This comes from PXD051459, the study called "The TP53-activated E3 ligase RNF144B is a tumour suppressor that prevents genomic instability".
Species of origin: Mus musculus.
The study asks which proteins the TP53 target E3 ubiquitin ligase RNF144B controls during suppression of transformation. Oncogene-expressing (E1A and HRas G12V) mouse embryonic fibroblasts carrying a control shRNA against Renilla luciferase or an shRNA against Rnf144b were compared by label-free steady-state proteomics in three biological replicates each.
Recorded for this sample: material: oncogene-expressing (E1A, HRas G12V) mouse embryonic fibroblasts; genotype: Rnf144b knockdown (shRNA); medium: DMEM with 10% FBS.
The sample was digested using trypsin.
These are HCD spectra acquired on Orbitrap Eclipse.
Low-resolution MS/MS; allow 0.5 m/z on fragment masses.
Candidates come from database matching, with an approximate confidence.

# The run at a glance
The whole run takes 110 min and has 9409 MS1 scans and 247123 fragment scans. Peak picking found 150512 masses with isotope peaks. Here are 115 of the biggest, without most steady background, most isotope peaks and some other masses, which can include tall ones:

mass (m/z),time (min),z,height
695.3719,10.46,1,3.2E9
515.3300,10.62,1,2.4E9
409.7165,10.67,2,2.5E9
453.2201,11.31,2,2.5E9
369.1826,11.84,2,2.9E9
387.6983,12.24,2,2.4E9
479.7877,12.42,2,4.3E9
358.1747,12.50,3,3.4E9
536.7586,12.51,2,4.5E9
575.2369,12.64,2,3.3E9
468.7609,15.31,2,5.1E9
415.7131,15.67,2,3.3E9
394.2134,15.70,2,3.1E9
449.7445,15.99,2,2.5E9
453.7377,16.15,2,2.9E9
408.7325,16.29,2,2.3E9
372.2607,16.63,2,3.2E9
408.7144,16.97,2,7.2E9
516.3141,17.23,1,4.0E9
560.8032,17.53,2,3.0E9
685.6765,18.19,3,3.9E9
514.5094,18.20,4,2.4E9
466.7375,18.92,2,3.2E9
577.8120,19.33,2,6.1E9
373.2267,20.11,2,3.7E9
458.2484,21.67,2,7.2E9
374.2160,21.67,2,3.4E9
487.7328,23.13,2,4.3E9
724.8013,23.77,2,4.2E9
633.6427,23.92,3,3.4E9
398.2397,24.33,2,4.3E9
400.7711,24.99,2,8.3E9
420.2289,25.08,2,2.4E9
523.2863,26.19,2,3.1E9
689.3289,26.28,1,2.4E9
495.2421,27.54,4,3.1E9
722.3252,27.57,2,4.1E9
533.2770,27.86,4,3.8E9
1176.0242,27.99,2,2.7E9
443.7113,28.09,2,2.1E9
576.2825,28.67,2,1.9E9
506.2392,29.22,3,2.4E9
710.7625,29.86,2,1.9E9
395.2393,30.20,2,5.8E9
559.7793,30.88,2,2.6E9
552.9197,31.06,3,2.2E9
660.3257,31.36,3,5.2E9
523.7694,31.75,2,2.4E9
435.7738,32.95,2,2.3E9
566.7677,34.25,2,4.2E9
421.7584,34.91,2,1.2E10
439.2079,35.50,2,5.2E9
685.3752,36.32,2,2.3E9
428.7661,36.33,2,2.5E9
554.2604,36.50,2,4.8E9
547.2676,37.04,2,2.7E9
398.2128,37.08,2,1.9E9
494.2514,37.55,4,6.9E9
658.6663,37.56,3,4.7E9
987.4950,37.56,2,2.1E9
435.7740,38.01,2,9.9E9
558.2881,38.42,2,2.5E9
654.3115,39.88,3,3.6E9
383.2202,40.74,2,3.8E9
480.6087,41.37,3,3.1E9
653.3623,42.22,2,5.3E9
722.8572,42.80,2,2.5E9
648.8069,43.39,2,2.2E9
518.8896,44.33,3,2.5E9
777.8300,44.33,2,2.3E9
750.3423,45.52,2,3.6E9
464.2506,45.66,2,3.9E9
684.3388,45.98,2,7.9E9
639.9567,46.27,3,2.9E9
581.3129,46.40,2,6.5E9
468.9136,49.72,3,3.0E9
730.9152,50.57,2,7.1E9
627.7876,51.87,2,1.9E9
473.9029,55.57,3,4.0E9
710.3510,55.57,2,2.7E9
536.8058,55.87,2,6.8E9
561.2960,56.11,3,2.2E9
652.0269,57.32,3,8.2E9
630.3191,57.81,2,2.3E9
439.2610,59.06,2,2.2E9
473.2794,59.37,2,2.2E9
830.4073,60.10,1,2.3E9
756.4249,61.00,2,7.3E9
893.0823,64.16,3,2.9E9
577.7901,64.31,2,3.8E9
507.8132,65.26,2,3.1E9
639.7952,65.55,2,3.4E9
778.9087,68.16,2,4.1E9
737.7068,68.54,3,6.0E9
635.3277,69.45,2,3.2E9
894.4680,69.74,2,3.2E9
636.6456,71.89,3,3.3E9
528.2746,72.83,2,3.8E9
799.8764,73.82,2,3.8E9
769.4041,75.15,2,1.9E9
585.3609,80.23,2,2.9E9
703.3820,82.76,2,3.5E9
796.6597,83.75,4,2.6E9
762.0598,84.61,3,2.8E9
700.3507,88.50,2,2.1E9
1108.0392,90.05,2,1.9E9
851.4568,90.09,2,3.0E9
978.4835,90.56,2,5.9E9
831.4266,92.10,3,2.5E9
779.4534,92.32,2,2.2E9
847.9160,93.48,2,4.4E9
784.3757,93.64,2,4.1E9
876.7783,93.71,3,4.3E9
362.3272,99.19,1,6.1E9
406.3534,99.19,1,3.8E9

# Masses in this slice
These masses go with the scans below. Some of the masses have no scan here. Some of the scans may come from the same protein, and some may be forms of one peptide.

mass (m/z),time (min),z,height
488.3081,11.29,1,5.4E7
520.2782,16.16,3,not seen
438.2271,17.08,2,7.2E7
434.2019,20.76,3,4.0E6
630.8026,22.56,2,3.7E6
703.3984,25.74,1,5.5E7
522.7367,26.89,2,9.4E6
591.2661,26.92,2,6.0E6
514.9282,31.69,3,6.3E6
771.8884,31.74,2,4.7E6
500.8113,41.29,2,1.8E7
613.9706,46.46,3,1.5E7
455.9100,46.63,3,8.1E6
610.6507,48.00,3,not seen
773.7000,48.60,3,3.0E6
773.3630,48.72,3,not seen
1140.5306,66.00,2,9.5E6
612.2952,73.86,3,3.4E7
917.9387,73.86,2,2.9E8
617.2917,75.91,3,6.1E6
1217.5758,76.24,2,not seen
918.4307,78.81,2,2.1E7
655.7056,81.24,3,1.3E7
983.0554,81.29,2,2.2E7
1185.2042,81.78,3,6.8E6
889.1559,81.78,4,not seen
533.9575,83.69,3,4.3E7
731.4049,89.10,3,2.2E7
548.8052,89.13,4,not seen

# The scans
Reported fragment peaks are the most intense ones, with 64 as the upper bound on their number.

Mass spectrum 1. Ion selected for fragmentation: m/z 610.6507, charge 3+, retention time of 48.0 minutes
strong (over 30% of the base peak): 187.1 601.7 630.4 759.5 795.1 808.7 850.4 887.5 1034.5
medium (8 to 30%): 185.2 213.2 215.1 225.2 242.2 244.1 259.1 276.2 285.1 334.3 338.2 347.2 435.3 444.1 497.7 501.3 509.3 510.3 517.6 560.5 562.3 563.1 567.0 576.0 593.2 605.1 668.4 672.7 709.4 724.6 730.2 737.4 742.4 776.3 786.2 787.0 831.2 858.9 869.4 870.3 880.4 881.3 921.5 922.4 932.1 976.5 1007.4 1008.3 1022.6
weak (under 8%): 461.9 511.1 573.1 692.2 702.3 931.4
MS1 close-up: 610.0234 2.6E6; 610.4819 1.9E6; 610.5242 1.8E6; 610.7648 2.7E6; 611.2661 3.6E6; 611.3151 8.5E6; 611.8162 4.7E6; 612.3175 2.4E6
Interpreted peaks: {"225.2": "b2-NH3", "242.2": "b2", "347.2": "y3", "562.3": "y5", "573.1": "y15+++", "576.0": "y10++", "605.1": "precursor-H2O+++", "709.4": "y6", "737.4": "y13++", "742.4": "b13++", "786.2": "b14++ or y14-H2O++", "795.1": "y14++", "808.7": "y7", "858.9": "y15++", "921.5": "y8", "1022.6": "b9 or y9"}
ID: LQDEGHQTLVFSQSIK
Probability: 0.99
Protein: DNA excision repair protein ERCC-6-like (Ercc6l, Q8BHK9)

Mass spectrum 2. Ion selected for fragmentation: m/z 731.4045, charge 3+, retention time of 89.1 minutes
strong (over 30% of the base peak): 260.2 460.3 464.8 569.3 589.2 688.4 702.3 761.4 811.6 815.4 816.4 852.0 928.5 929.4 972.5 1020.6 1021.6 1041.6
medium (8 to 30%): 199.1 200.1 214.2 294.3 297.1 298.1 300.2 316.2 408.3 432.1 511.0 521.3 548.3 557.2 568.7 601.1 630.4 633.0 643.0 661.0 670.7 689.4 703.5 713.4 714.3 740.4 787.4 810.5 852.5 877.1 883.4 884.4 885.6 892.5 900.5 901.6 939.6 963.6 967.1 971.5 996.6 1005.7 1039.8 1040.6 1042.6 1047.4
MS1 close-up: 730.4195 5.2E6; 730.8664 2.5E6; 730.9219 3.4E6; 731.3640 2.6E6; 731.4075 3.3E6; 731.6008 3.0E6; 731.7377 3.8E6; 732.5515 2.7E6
Interpreted peaks: {"260.2": "y2", "408.3": "b7++", "460.3": "y12+++", "464.8": "b8++", "521.3": "b9++", "633.0": "y11++", "688.4": "y6", "702.3": "b6", "703.5": "b6 iso1", "787.4": "a7", "815.4": "b7", "852.0": "b15++", "892.5": "b16-H2O++", "900.5": "a8", "901.6": "b16++", "928.5": "b8", "929.4": "b8 iso1", "963.6": "y8", "967.1": "b17++", "1020.6": "y9", "1021.6": "y9 iso1", "1041.6": "b9", "1042.6": "b9 iso1"}
ID: RFDEPGLILMGFKPTVMLK
Probability: 0.99
Protein: X-ray repair cross-complementing protein 6 (Xrcc6, P23475)

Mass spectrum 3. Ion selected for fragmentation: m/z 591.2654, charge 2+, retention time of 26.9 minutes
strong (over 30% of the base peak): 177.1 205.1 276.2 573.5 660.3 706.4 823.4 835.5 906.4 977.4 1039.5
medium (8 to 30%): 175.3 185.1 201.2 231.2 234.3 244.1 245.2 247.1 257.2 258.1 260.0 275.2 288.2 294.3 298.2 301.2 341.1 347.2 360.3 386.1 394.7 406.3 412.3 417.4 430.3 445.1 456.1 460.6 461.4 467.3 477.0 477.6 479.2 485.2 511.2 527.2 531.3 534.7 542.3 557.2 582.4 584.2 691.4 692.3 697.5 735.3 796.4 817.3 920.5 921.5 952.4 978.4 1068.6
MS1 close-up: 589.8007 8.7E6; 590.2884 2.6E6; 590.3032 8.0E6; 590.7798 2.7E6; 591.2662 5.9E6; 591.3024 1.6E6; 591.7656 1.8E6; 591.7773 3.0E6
Interpreted peaks: {"177.1": "a2", "205.1": "b2", "257.2": "y2-H2O", "258.1": "b3-H2O or y2-NH3", "275.2": "y2", "276.2": "b3", "347.2": "b4", "406.3": "y3", "582.4": "precursor-H2O++", "706.4": "y6", "817.3": "y7-H2O", "835.5": "y7", "906.4": "y8", "977.4": "y9", "978.4": "y9 iso1"}
ID: GFAAENDAMQK
Probability: 0.99
Protein: DNA excision repair protein ERCC-6-like (Ercc6l, Q8BHK9)

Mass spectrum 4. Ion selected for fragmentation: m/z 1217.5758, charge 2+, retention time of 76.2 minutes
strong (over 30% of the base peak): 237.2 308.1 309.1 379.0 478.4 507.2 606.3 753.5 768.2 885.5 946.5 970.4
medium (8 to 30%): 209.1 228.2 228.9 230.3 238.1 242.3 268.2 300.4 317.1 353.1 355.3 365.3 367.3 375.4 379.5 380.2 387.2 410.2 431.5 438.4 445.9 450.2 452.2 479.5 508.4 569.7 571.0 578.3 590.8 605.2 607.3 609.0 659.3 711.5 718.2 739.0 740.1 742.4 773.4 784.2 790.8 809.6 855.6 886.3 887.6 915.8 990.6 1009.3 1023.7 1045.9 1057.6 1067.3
Interpreted peaks: {"209.1": "a2", "237.2": "b2", "308.1": "b3", "379.0": "b4", "450.2": "a5", "478.4": "b5", "479.5": "b5 iso1", "578.3": "a6", "606.3": "b6", "607.3": "b6 iso1", "742.4": "b8-H2O", "1057.6": "b11-H2O"}
ID: VHAAVQPGSLDSESGIFAC[Carbamidomethyl]AFDR
Probability: 0.90
Protein: Pleiotropic regulator 1 (Plrg1, Q922V4)

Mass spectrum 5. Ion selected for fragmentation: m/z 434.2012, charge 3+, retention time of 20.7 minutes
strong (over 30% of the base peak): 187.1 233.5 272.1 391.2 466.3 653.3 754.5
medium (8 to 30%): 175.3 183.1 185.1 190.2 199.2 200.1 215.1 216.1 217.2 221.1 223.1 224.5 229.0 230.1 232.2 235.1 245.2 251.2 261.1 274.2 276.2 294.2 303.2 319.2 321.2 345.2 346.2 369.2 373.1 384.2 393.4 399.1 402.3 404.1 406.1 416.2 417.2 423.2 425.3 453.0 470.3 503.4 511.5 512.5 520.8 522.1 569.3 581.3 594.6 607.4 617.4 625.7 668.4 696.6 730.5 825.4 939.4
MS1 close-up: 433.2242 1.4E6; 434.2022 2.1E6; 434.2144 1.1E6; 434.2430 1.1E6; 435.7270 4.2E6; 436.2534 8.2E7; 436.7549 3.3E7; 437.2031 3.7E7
Interpreted peaks: {"185.1": "y3++", "215.1": "y2-NH3", "232.2": "y2", "261.1": "b2", "303.2": "b5++", "369.2": "y3", "466.3": "y4", "470.3": "y8++", "520.8": "y9++", "581.3": "y5", "594.6": "y10++", "825.4": "y7", "939.4": "y8"}
ID: LFTNEDDPHGR
Probability: 0.99
Protein: X-ray repair cross-complementing protein 6 (Xrcc6, P23475)

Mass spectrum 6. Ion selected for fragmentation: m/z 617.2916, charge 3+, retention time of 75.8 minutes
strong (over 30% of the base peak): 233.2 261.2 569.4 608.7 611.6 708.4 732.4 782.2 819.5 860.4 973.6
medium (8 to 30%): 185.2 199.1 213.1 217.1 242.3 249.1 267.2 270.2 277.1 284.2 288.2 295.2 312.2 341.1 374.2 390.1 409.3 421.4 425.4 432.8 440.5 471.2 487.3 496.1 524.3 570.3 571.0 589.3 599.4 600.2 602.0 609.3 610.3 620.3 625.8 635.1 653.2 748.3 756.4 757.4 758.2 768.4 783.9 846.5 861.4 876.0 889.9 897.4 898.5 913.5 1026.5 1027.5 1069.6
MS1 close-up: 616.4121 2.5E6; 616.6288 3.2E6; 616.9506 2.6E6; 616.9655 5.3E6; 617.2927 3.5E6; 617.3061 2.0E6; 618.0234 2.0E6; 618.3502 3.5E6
Interpreted peaks: {"288.2": "b3", "312.2": "y2", "425.4": "y3", "524.3": "y4", "599.4": "b10++", "611.6": "precursor-H2O+++", "635.1": "y10++", "653.2": "y5", "708.4": "y11++", "768.4": "y6", "782.2": "y12++", "846.5": "y13++", "889.9": "y14++", "897.4": "y7", "898.5": "y7 iso1", "1026.5": "y8", "1027.5": "y8 iso1"}
ID: ASEFFELEEDEVLHR
Probability: 0.99
Protein: Kinetochore-associated protein 1 (Kntc1, Q8C3Y4)

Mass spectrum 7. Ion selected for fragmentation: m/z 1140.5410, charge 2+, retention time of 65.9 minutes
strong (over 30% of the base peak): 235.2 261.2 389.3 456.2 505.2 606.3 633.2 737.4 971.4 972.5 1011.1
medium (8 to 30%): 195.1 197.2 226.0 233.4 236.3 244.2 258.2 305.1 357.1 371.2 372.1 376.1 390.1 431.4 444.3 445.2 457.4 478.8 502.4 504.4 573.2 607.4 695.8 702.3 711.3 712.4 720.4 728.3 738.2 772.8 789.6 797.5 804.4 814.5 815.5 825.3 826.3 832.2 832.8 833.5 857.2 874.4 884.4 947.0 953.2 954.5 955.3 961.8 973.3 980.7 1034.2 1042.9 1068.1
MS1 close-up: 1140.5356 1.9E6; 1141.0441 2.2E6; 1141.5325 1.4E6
Interpreted peaks: {"258.2": "b2-H2O", "261.2": "y2", "371.2": "b3-H2O", "376.1": "y3", "389.3": "b3", "390.1": "b3 iso1", "505.2": "y4", "606.3": "y5", "607.4": "y5 iso1", "702.3": "b6-NH3", "720.4": "y6-NH3", "737.4": "y6", "738.2": "y6 iso1", "804.4": "a7", "814.5": "b7-H2O", "874.4": "y7", "971.4": "y8", "972.5": "y8 iso1"}
ID: KFIQDSIFGLC[Carbamidomethyl]PHMTEDNK
Probability: 0.99
Protein: Protein disulfide-isomerase A3 (Pdia3, P27773)

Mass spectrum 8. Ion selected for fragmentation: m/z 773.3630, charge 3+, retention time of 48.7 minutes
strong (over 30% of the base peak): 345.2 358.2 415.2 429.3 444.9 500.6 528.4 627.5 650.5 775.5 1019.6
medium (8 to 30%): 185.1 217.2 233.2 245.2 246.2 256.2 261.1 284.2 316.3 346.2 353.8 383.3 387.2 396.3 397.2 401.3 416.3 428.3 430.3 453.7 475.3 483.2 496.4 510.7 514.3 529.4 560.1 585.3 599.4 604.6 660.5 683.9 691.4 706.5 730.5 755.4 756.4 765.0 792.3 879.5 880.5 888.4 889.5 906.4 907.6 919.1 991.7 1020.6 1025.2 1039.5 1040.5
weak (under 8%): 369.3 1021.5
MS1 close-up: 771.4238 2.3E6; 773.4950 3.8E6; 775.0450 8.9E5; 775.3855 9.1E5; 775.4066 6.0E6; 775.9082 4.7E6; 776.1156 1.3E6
Interpreted peaks: {"353.8": "b6++", "475.3": "y4", "650.5": "y11++", "691.4": "y6", "706.5": "b6", "792.3": "y7", "879.5": "y8", "880.5": "y8 iso1", "888.4": "b8-H2O", "889.5": "b8-H2O iso1", "906.4": "b8", "1019.6": "b9", "1020.6": "b9 iso1", "1039.5": "y9", "1040.5": "y9 iso1"}
ID: RHPLDSISLPYC[Carbamidomethyl]STSEGENR
Probability: 0.99
Protein: Kinetochore-associated protein 1 (Kntc1, Q8C3Y4)

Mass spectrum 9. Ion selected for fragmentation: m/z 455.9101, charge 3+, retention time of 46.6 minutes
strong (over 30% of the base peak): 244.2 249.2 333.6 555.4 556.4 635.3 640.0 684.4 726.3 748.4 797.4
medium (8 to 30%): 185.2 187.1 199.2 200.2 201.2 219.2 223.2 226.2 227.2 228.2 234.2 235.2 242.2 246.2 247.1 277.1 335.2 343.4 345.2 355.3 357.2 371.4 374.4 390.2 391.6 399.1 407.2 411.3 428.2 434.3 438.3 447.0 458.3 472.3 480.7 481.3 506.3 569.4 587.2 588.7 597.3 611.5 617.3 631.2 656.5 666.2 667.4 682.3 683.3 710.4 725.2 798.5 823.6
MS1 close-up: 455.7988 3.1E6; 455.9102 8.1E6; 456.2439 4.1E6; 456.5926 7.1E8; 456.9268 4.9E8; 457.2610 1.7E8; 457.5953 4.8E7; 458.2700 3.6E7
Interpreted peaks: {"234.2": "y2", "335.2": "y3", "434.3": "y4", "480.7": "y8++", "597.3": "y5", "611.5": "y10++", "640.0": "y11++", "710.4": "y6"}
ID: SGNFHLIYVTSK
Probability: 0.90
Protein: Kinetochore-associated protein 1 (Kntc1, Q8C3Y4)

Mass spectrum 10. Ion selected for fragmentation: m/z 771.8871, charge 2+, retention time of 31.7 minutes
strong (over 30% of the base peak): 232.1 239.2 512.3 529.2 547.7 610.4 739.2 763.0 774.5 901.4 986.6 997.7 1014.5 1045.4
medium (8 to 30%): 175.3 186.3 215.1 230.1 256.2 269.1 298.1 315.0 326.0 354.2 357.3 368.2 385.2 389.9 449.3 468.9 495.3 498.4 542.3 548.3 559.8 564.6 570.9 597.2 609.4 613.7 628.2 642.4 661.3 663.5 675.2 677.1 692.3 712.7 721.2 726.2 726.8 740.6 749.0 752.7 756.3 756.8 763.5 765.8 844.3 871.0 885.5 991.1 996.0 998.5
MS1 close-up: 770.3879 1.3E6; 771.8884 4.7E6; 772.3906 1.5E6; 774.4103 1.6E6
Interpreted peaks: {"175.3": "y1", "215.1": "y2-NH3", "232.1": "y2", "239.2": "b2-NH3", "256.2": "b2", "357.3": "a3", "368.2": "b3-NH3", "385.2": "b3", "498.4": "b4", "529.2": "y5", "642.4": "y6", "756.3": "y7", "763.0": "precursor-H2O++", "885.5": "y8", "901.4": "b7", "1014.5": "b8", "1045.4": "y9"}
ID: VRELC[Carbamidomethyl]ENLPAEGR
Probability: 0.99
Protein: Serine/threonine-protein phosphatase 2A 65 kDa regulatory subunit A beta isoform (Ppp2r1b, Q7TNP2)

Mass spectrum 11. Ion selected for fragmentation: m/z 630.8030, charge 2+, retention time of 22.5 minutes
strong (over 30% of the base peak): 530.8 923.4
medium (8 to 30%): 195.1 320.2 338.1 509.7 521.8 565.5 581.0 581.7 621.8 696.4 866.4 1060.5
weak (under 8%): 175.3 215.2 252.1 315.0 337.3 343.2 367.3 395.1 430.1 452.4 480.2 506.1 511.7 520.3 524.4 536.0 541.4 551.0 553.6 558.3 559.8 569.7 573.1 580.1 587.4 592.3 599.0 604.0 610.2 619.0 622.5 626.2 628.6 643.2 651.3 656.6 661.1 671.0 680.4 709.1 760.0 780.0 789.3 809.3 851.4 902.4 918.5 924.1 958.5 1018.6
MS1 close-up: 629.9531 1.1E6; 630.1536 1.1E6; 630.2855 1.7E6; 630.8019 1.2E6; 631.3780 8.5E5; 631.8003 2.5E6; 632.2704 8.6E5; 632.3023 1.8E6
Interpreted peaks: {"175.3": "y1", "320.2": "b3-H2O", "338.1": "b3", "367.3": "a4", "395.1": "b4", "452.4": "b5", "521.8": "y9-H2O++", "530.8": "y9++", "565.5": "b6", "581.0": "y4", "621.8": "precursor-H2O++", "680.4": "b7", "696.4": "y5", "809.3": "y6", "866.4": "y7", "923.4": "y8", "1060.5": "y9"}
ID: SLHGGIDQYDR
Probability: 0.99
Protein: Probable ATP-dependent RNA helicase DDX46 (Ddx46, Q569Z5)

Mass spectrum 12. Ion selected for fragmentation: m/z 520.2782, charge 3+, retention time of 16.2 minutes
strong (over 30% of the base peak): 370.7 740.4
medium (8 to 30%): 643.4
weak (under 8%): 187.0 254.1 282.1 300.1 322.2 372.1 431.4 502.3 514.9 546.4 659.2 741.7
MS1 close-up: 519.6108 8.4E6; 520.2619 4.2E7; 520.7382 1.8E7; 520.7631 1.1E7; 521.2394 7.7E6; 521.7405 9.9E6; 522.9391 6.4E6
Interpreted peaks: {"300.1": "b5", "370.7": "b10++", "740.4": "b10"}
ID: AGGGGAGRGVGAPPPPQR
Probability: 0.60
Protein: Uncharacterized protein (Q3TU66), if the peptide is right

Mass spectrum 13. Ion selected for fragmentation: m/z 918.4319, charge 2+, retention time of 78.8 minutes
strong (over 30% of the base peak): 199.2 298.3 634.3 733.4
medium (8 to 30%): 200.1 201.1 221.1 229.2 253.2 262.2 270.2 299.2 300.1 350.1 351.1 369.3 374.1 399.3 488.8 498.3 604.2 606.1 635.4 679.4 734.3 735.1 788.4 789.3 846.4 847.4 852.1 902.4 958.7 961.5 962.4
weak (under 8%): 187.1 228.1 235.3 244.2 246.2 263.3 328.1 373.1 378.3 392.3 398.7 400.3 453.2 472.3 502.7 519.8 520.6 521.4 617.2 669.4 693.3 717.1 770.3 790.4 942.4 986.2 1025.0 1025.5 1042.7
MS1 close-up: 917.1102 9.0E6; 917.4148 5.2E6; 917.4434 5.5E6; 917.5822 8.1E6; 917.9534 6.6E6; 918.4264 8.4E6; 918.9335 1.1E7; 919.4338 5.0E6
Interpreted peaks: {"199.2": "b2", "244.2": "y2-H2O", "262.2": "y2", "270.2": "a3", "298.3": "b3", "369.3": "b4", "373.1": "y3-H2O", "374.1": "y3-NH3", "498.3": "b5", "617.2": "y5-NH3", "634.3": "y5", "635.4": "y5 iso1", "733.4": "y6", "734.3": "y6 iso1", "846.4": "y7", "961.5": "y8"}
ID: VVVAEN[Deamidated]FDDIVNEEDK
Probability: 0.75
Other candidates: VVVAENFDDIVN[Deamidated]EEDK, 0.15
The doubt is over which residue is modified.
Protein: Protein disulfide-isomerase A3 (Pdia3, P27773)

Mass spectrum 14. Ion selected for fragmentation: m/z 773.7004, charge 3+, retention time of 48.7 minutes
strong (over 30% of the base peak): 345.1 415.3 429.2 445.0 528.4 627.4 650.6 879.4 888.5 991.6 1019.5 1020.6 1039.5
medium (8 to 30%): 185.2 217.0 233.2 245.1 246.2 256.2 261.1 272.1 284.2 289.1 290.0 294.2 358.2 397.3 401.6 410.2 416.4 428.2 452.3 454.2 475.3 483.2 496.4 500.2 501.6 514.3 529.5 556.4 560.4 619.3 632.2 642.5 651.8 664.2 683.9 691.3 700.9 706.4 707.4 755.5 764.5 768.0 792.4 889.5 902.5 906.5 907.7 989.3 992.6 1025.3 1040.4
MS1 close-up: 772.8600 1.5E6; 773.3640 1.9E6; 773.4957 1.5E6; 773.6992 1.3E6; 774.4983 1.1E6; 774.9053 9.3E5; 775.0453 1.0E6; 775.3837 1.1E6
Interpreted peaks: {"289.1": "y2", "294.2": "b2", "410.2": "b7++", "475.3": "y4", "619.3": "b5", "650.6": "y11++", "691.3": "y6", "706.4": "b6", "792.4": "y7", "879.4": "y8", "888.5": "b8-H2O", "906.5": "b8", "991.6": "a9", "1019.5": "b9", "1020.6": "b9 iso1", "1039.5": "y9", "1040.4": "y9 iso1"}
ID: RHPLDSISLPYC[Carbamidomethyl]STSEGENR via the M+1 peak
Probability: 0.99
Protein: Kinetochore-associated protein 1 (Kntc1, Q8C3Y4)

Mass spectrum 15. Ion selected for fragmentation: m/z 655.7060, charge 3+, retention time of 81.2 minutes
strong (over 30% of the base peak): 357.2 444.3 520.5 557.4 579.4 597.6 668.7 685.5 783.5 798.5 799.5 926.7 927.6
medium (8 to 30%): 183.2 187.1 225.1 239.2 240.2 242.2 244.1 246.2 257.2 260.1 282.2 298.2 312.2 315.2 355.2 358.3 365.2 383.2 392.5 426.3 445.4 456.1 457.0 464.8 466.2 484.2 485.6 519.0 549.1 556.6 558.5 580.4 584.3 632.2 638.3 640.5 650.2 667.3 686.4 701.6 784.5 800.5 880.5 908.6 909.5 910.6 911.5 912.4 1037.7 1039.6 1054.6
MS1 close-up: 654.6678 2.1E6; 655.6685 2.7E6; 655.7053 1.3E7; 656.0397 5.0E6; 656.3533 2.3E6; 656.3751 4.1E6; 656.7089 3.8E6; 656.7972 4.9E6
Interpreted peaks: {"242.2": "y2-H2O", "260.1": "y2", "312.2": "b3", "357.2": "y3", "358.3": "y3 iso1", "365.2": "b4-H2O", "383.2": "b4", "426.3": "y4-H2O", "444.3": "y4", "445.4": "y4 iso1", "484.2": "b5", "520.5": "b10++", "557.4": "y5", "558.5": "y5 iso1", "579.4": "b6-H2O", "580.4": "b6-H2O iso1", "584.3": "b11++", "597.6": "b6", "685.5": "y6", "686.4": "y6 iso1", "783.5": "b8", "784.5": "b8 iso1", "798.5": "y7", "799.5": "y7 iso1", "908.6": "y8-H2O", "911.5": "b9", "926.7": "y8", "927.6": "y8 iso1", "1039.6": "b10", "1054.6": "y9"}
ID: TPLATIADQQQLQLSPLK
Probability: 0.99
Protein: Ribonucleoside-diphosphate reductase subunit M2 (Rrm2, P11157)

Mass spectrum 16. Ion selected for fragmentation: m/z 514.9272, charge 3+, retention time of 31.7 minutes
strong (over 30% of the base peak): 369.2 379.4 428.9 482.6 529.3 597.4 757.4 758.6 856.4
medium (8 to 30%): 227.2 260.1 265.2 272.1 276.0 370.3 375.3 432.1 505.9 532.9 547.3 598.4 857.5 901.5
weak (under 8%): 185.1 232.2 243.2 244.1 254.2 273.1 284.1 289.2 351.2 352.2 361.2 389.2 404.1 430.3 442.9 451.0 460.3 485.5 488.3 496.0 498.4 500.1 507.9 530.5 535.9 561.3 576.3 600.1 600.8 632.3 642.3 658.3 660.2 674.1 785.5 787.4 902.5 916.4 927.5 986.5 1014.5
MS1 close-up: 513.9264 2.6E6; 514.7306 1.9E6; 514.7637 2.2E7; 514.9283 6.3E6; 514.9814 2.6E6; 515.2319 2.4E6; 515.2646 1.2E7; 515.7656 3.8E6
Same neutral mass as scan 10, at another charge and at about the same time. The peaks in common include scan 10's b4, b7, b8, y2, y5 and y6.
Interpreted peaks: {"232.2": "y2", "265.2": "y5++", "361.2": "y3", "432.1": "y4", "498.4": "b4", "507.9": "b8++", "529.3": "y5", "530.5": "y5 iso1", "547.3": "b9-H2O++", "642.3": "y6", "658.3": "b5", "787.4": "b6", "901.5": "b7", "902.5": "b7 iso1", "1014.5": "b8"}
ID: VRELC[Carbamidomethyl]ENLPAEGR
Probability: 0.99
Protein: Serine/threonine-protein phosphatase 2A 65 kDa regulatory subunit A beta isoform (Ppp2r1b, Q7TNP2)

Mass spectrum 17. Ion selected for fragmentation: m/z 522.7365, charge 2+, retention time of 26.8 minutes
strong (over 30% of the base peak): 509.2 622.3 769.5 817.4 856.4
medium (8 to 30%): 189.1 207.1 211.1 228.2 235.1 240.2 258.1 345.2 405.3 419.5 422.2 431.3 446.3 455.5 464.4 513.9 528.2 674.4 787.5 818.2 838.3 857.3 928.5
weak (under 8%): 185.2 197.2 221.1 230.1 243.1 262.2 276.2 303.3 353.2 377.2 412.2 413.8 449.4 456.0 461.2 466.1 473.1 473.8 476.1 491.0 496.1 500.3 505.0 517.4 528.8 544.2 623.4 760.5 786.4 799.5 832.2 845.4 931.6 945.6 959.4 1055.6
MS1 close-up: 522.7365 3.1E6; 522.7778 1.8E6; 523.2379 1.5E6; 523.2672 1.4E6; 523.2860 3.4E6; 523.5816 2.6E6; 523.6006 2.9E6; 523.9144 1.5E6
Interpreted peaks: {"189.1": "b2", "258.1": "b3-H2O", "262.2": "y2", "276.2": "b3", "422.2": "y3", "509.2": "y4", "513.9": "precursor-H2O++", "622.3": "y5", "769.5": "y6", "838.3": "y7-H2O", "856.4": "y7", "857.3": "y7 iso1"}
ID: STSFISC[Carbamidomethyl]DK
Probability: 0.99
Protein: HAUS augmin-like complex subunit 8 (Haus8, Q99L00)

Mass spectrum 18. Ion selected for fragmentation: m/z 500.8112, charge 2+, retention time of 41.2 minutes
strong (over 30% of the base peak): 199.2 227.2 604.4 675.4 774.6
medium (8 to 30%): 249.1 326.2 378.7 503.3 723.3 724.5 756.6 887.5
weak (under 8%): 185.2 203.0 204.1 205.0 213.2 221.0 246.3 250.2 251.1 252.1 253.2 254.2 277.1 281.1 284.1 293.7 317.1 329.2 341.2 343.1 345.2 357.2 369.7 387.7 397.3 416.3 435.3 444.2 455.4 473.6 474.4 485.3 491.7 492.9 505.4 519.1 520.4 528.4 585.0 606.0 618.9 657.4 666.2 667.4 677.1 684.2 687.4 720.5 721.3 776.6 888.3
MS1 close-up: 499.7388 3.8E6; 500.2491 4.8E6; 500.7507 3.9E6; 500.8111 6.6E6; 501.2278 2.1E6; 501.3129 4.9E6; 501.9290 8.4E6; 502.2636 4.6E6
Interpreted peaks: {"199.2": "a2", "227.2": "b2", "246.3": "y2", "317.1": "y3", "326.2": "b3", "378.7": "y8-H2O++", "387.7": "y8++", "397.3": "b4", "416.3": "y4", "485.3": "y5-H2O", "503.3": "y5", "604.4": "y6", "657.4": "y7-H2O", "675.4": "y7", "774.6": "y8", "887.5": "y9"}
ID: LLVATSVAAR
Probability: 0.99
Protein: Probable ATP-dependent RNA helicase DDX46 (Ddx46, Q569Z5)

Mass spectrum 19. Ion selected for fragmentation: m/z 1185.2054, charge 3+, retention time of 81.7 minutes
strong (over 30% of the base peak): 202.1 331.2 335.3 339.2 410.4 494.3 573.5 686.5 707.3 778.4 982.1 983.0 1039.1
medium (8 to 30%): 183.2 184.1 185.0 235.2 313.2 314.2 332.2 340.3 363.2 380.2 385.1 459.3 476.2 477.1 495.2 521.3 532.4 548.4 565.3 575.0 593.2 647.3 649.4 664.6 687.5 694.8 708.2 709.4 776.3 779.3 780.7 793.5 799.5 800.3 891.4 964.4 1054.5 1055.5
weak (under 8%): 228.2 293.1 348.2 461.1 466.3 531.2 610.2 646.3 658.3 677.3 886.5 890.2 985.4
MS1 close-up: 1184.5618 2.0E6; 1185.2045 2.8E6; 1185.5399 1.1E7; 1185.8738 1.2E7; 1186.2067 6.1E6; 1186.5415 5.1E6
Interpreted peaks: {"202.1": "b2", "313.2": "b3-H2O", "331.2": "b3", "335.3": "y2", "466.3": "a4", "476.2": "b4-H2O", "494.3": "b4", "495.2": "b4 iso1", "565.3": "a5", "593.2": "b5 or y4-NH3", "610.2": "y4", "646.3": "b6-H2O", "647.3": "b6-NH3", "707.3": "y5", "708.2": "y5 iso1", "778.4": "y6", "779.3": "y6 iso1", "793.5": "b7", "891.4": "y7", "964.4": "y25+++", "982.1": "y17++", "1054.5": "y8", "1055.5": "y8 iso1"}
ID: NSEYVAEPIQAYIIPSGDAHQSEYIAPC[Carbamidomethyl]DC[Carbamidomethyl]R
Probability: 0.90
Protein: Xaa-Pro aminopeptidase 1 (Xpnpep1, Q6P1B1)

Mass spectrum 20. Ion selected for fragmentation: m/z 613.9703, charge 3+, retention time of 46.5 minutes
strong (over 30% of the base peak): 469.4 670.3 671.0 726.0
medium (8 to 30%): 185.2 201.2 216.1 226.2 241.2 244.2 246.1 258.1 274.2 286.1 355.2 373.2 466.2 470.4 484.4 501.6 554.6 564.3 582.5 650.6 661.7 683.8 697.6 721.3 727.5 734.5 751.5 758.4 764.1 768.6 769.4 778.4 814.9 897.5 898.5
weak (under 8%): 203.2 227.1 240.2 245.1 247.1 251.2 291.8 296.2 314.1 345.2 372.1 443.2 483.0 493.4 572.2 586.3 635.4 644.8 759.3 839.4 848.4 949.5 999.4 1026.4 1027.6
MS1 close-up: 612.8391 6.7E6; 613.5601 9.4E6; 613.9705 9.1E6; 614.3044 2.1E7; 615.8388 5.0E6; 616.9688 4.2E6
Interpreted peaks: {"226.2": "y2-H2O", "244.2": "y2", "258.1": "a3", "286.1": "b3", "291.8": "y5++", "345.2": "a4", "373.2": "b4", "469.4": "y4", "470.4": "y4 iso1", "484.4": "b5-NH3 or y13-H2O+++", "582.5": "y5", "670.3": "y12++", "697.6": "y6", "734.5": "y13++", "751.5": "y7-NH3", "768.6": "y7", "897.5": "y8"}
ID: N[Deamidated]GLSQPSEEEADIPKPK
Probability: 0.98
Protein: Nucleolar RNA helicase 2 (Ddx21, Q9JIK5)

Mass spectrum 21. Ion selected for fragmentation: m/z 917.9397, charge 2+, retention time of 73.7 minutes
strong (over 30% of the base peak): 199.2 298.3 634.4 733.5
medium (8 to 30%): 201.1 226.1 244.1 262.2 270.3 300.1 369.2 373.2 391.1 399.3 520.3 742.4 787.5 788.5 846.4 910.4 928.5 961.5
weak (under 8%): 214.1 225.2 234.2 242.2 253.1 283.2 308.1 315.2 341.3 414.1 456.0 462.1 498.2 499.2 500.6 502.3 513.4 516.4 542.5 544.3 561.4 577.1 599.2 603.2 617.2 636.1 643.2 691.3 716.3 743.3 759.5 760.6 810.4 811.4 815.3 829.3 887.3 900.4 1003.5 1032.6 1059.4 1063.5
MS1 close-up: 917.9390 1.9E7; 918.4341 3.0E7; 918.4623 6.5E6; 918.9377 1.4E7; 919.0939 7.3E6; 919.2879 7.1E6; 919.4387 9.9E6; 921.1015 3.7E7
Interpreted peaks: {"199.2": "b2", "244.1": "y2-H2O", "262.2": "y2", "270.3": "a3", "298.3": "b3", "341.3": "a4", "369.2": "b4", "373.2": "y3-H2O", "391.1": "y3", "498.2": "b5", "502.3": "y4-H2O", "520.3": "y4", "634.4": "y5", "716.3": "y6-NH3", "733.5": "y6", "742.4": "b7-NH3", "743.3": "b7-NH3 iso1", "759.5": "b7", "846.4": "y7", "961.5": "y8", "1059.4": "y9-NH3"}
ID: VVVAENFDDIVNEEDK
Probability: 0.99
Protein: Protein disulfide-isomerase A3 (Pdia3, P27773)

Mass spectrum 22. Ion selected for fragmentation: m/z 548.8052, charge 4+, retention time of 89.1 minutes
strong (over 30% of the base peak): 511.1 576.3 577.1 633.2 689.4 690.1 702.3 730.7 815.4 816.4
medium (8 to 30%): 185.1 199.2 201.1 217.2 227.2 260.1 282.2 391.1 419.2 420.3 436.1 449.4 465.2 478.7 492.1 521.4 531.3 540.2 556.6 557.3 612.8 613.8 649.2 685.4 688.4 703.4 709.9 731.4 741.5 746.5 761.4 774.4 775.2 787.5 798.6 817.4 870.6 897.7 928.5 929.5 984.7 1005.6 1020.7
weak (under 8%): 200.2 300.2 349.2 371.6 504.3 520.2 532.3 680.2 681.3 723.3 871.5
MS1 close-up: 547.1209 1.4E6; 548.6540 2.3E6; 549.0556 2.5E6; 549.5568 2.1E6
The same neutral mass as scan 2, in a different charge state and at about the same time. Recurring here: scan 2's b6, b7, b8, b9++, y2, y6, y9 and y11++.
Interpreted peaks: {"260.1": "y2", "419.2": "b3", "511.1": "y9++", "520.2": "a4", "521.4": "b9++", "576.3": "y10++", "633.2": "y11++", "688.4": "y6", "702.3": "b6", "703.4": "b6 iso1", "774.4": "y14++", "815.4": "b7", "928.5": "b8", "1020.7": "y9"}
ID: RFDEPGLILMGFKPTVMLK
Probability: 0.99
Protein: X-ray repair cross-complementing protein 6 (Xrcc6, P23475)

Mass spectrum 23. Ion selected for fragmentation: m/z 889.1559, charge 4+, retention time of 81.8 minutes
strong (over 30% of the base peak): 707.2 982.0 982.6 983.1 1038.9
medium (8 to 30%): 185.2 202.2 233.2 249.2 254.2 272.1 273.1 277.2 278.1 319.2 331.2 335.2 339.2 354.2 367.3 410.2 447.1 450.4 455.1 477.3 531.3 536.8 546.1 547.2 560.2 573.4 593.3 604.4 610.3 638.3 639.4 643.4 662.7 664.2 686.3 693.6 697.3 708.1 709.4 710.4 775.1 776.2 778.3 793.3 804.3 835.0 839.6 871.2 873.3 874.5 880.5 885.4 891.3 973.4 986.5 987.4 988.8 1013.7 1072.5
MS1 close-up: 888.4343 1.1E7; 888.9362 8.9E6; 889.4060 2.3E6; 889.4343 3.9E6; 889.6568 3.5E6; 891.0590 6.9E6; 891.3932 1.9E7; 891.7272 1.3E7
Same neutral mass as scan 19, at another charge and at about the same time. Shared peaks include scan 19's b3, b7, y2, y4, y5, y6, y7 and y17++.
Interpreted peaks: {"202.2": "b2", "331.2": "b3", "335.2": "y2", "354.2": "y5++", "593.3": "b5", "610.3": "y4", "664.2": "b6", "707.2": "y5", "708.1": "y5 iso1", "778.3": "y6", "793.3": "b7", "891.3": "y7", "982.0": "y17++", "986.5": "b9-NH3", "1038.9": "y18++"}
ID: NSEYVAEPIQAYIIPSGDAHQSEYIAPC[Carbamidomethyl]DC[Carbamidomethyl]R
Probability: 0.90
Protein: Xaa-Pro aminopeptidase 1 (Xpnpep1, Q6P1B1)

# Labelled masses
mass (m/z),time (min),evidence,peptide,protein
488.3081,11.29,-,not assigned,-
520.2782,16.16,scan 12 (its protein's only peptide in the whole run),AGGGGAGRGVGAPPPPQR (uncertain),"Uncharacterized protein (Q3TU66), if the peptide is right (rests on one peptide)"
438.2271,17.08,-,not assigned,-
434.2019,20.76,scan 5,LFTNEDDPHGR,Xrcc6
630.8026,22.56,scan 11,SLHGGIDQYDR,Ddx46
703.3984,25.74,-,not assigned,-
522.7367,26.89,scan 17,STSFISC[Carbamidomethyl]DK,Haus8
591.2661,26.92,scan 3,GFAAENDAMQK,Ercc6l
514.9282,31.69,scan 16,VRELC[Carbamidomethyl]ENLPAEGR,Ppp2r1b
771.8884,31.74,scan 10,VRELC[Carbamidomethyl]ENLPAEGR,Ppp2r1b
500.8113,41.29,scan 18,LLVATSVAAR,Ddx46
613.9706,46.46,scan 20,N[Deamidated]GLSQPSEEEADIPKPK,Ddx21
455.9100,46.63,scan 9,SGNFHLIYVTSK,Kntc1
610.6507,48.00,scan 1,LQDEGHQTLVFSQSIK,Ercc6l
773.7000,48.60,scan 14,RHPLDSISLPYC[Carbamidomethyl]STSEGENR via the M+1 peak,Kntc1
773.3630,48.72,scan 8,RHPLDSISLPYC[Carbamidomethyl]STSEGENR,Kntc1
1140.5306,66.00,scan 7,KFIQDSIFGLC[Carbamidomethyl]PHMTEDNK,Pdia3
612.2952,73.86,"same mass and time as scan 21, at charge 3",VVVAENFDDIVNEEDK,Pdia3
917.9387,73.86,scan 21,VVVAENFDDIVNEEDK,Pdia3
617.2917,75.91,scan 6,ASEFFELEEDEVLHR,Kntc1
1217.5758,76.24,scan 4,VHAAVQPGSLDSESGIFAC[Carbamidomethyl]AFDR,Plrg1
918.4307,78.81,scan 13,VVVAEN[Deamidated]FDDIVNEEDK (site uncertain),Pdia3
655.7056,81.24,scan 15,TPLATIADQQQLQLSPLK,Rrm2
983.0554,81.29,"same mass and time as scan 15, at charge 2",TPLATIADQQQLQLSPLK,Rrm2
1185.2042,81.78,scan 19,NSEYVAEPIQAYIIPSGDAHQSEYIAPC[Carbamidomethyl]DC[Carbamidomethyl]R,Xpnpep1
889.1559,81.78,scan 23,NSEYVAEPIQAYIIPSGDAHQSEYIAPC[Carbamidomethyl]DC[Carbamidomethyl]R,Xpnpep1
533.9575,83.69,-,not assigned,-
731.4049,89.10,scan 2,RFDEPGLILMGFKPTVMLK,Xrcc6
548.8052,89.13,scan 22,RFDEPGLILMGFKPTVMLK,Xrcc6

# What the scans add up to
- Scans 1 and 3: 2 peptides of DNA excision repair protein ERCC-6-like (Ercc6l, Q8BHK9). These scans cover residues 475-490 and 836-846 of its 1240 residues.
- Scans 2, 5 and 22: 2 peptides of X-ray repair cross-complementing protein 6 (Xrcc6, P23475). These scans cover residues 166-176 and 337-355 of its 608 residues.
- Scans 6, 8, 9 and 14: 3 peptides of Kinetochore-associated protein 1 (Kntc1, Q8C3Y4). These scans cover residues 105-116, 1228-1247 and 1833-1847 of its 2207 residues.
- Scans 7, 13 and 21: 2 peptides of Protein disulfide-isomerase A3 (Pdia3, P27773). These scans cover residues 234-252 and 380-395 of its 505 residues.
- Scans 11 and 18: 2 peptides of Probable ATP-dependent RNA helicase DDX46 (Ddx46, Q569Z5). These scans cover residues 648-658 and 672-681 of its 1032 residues.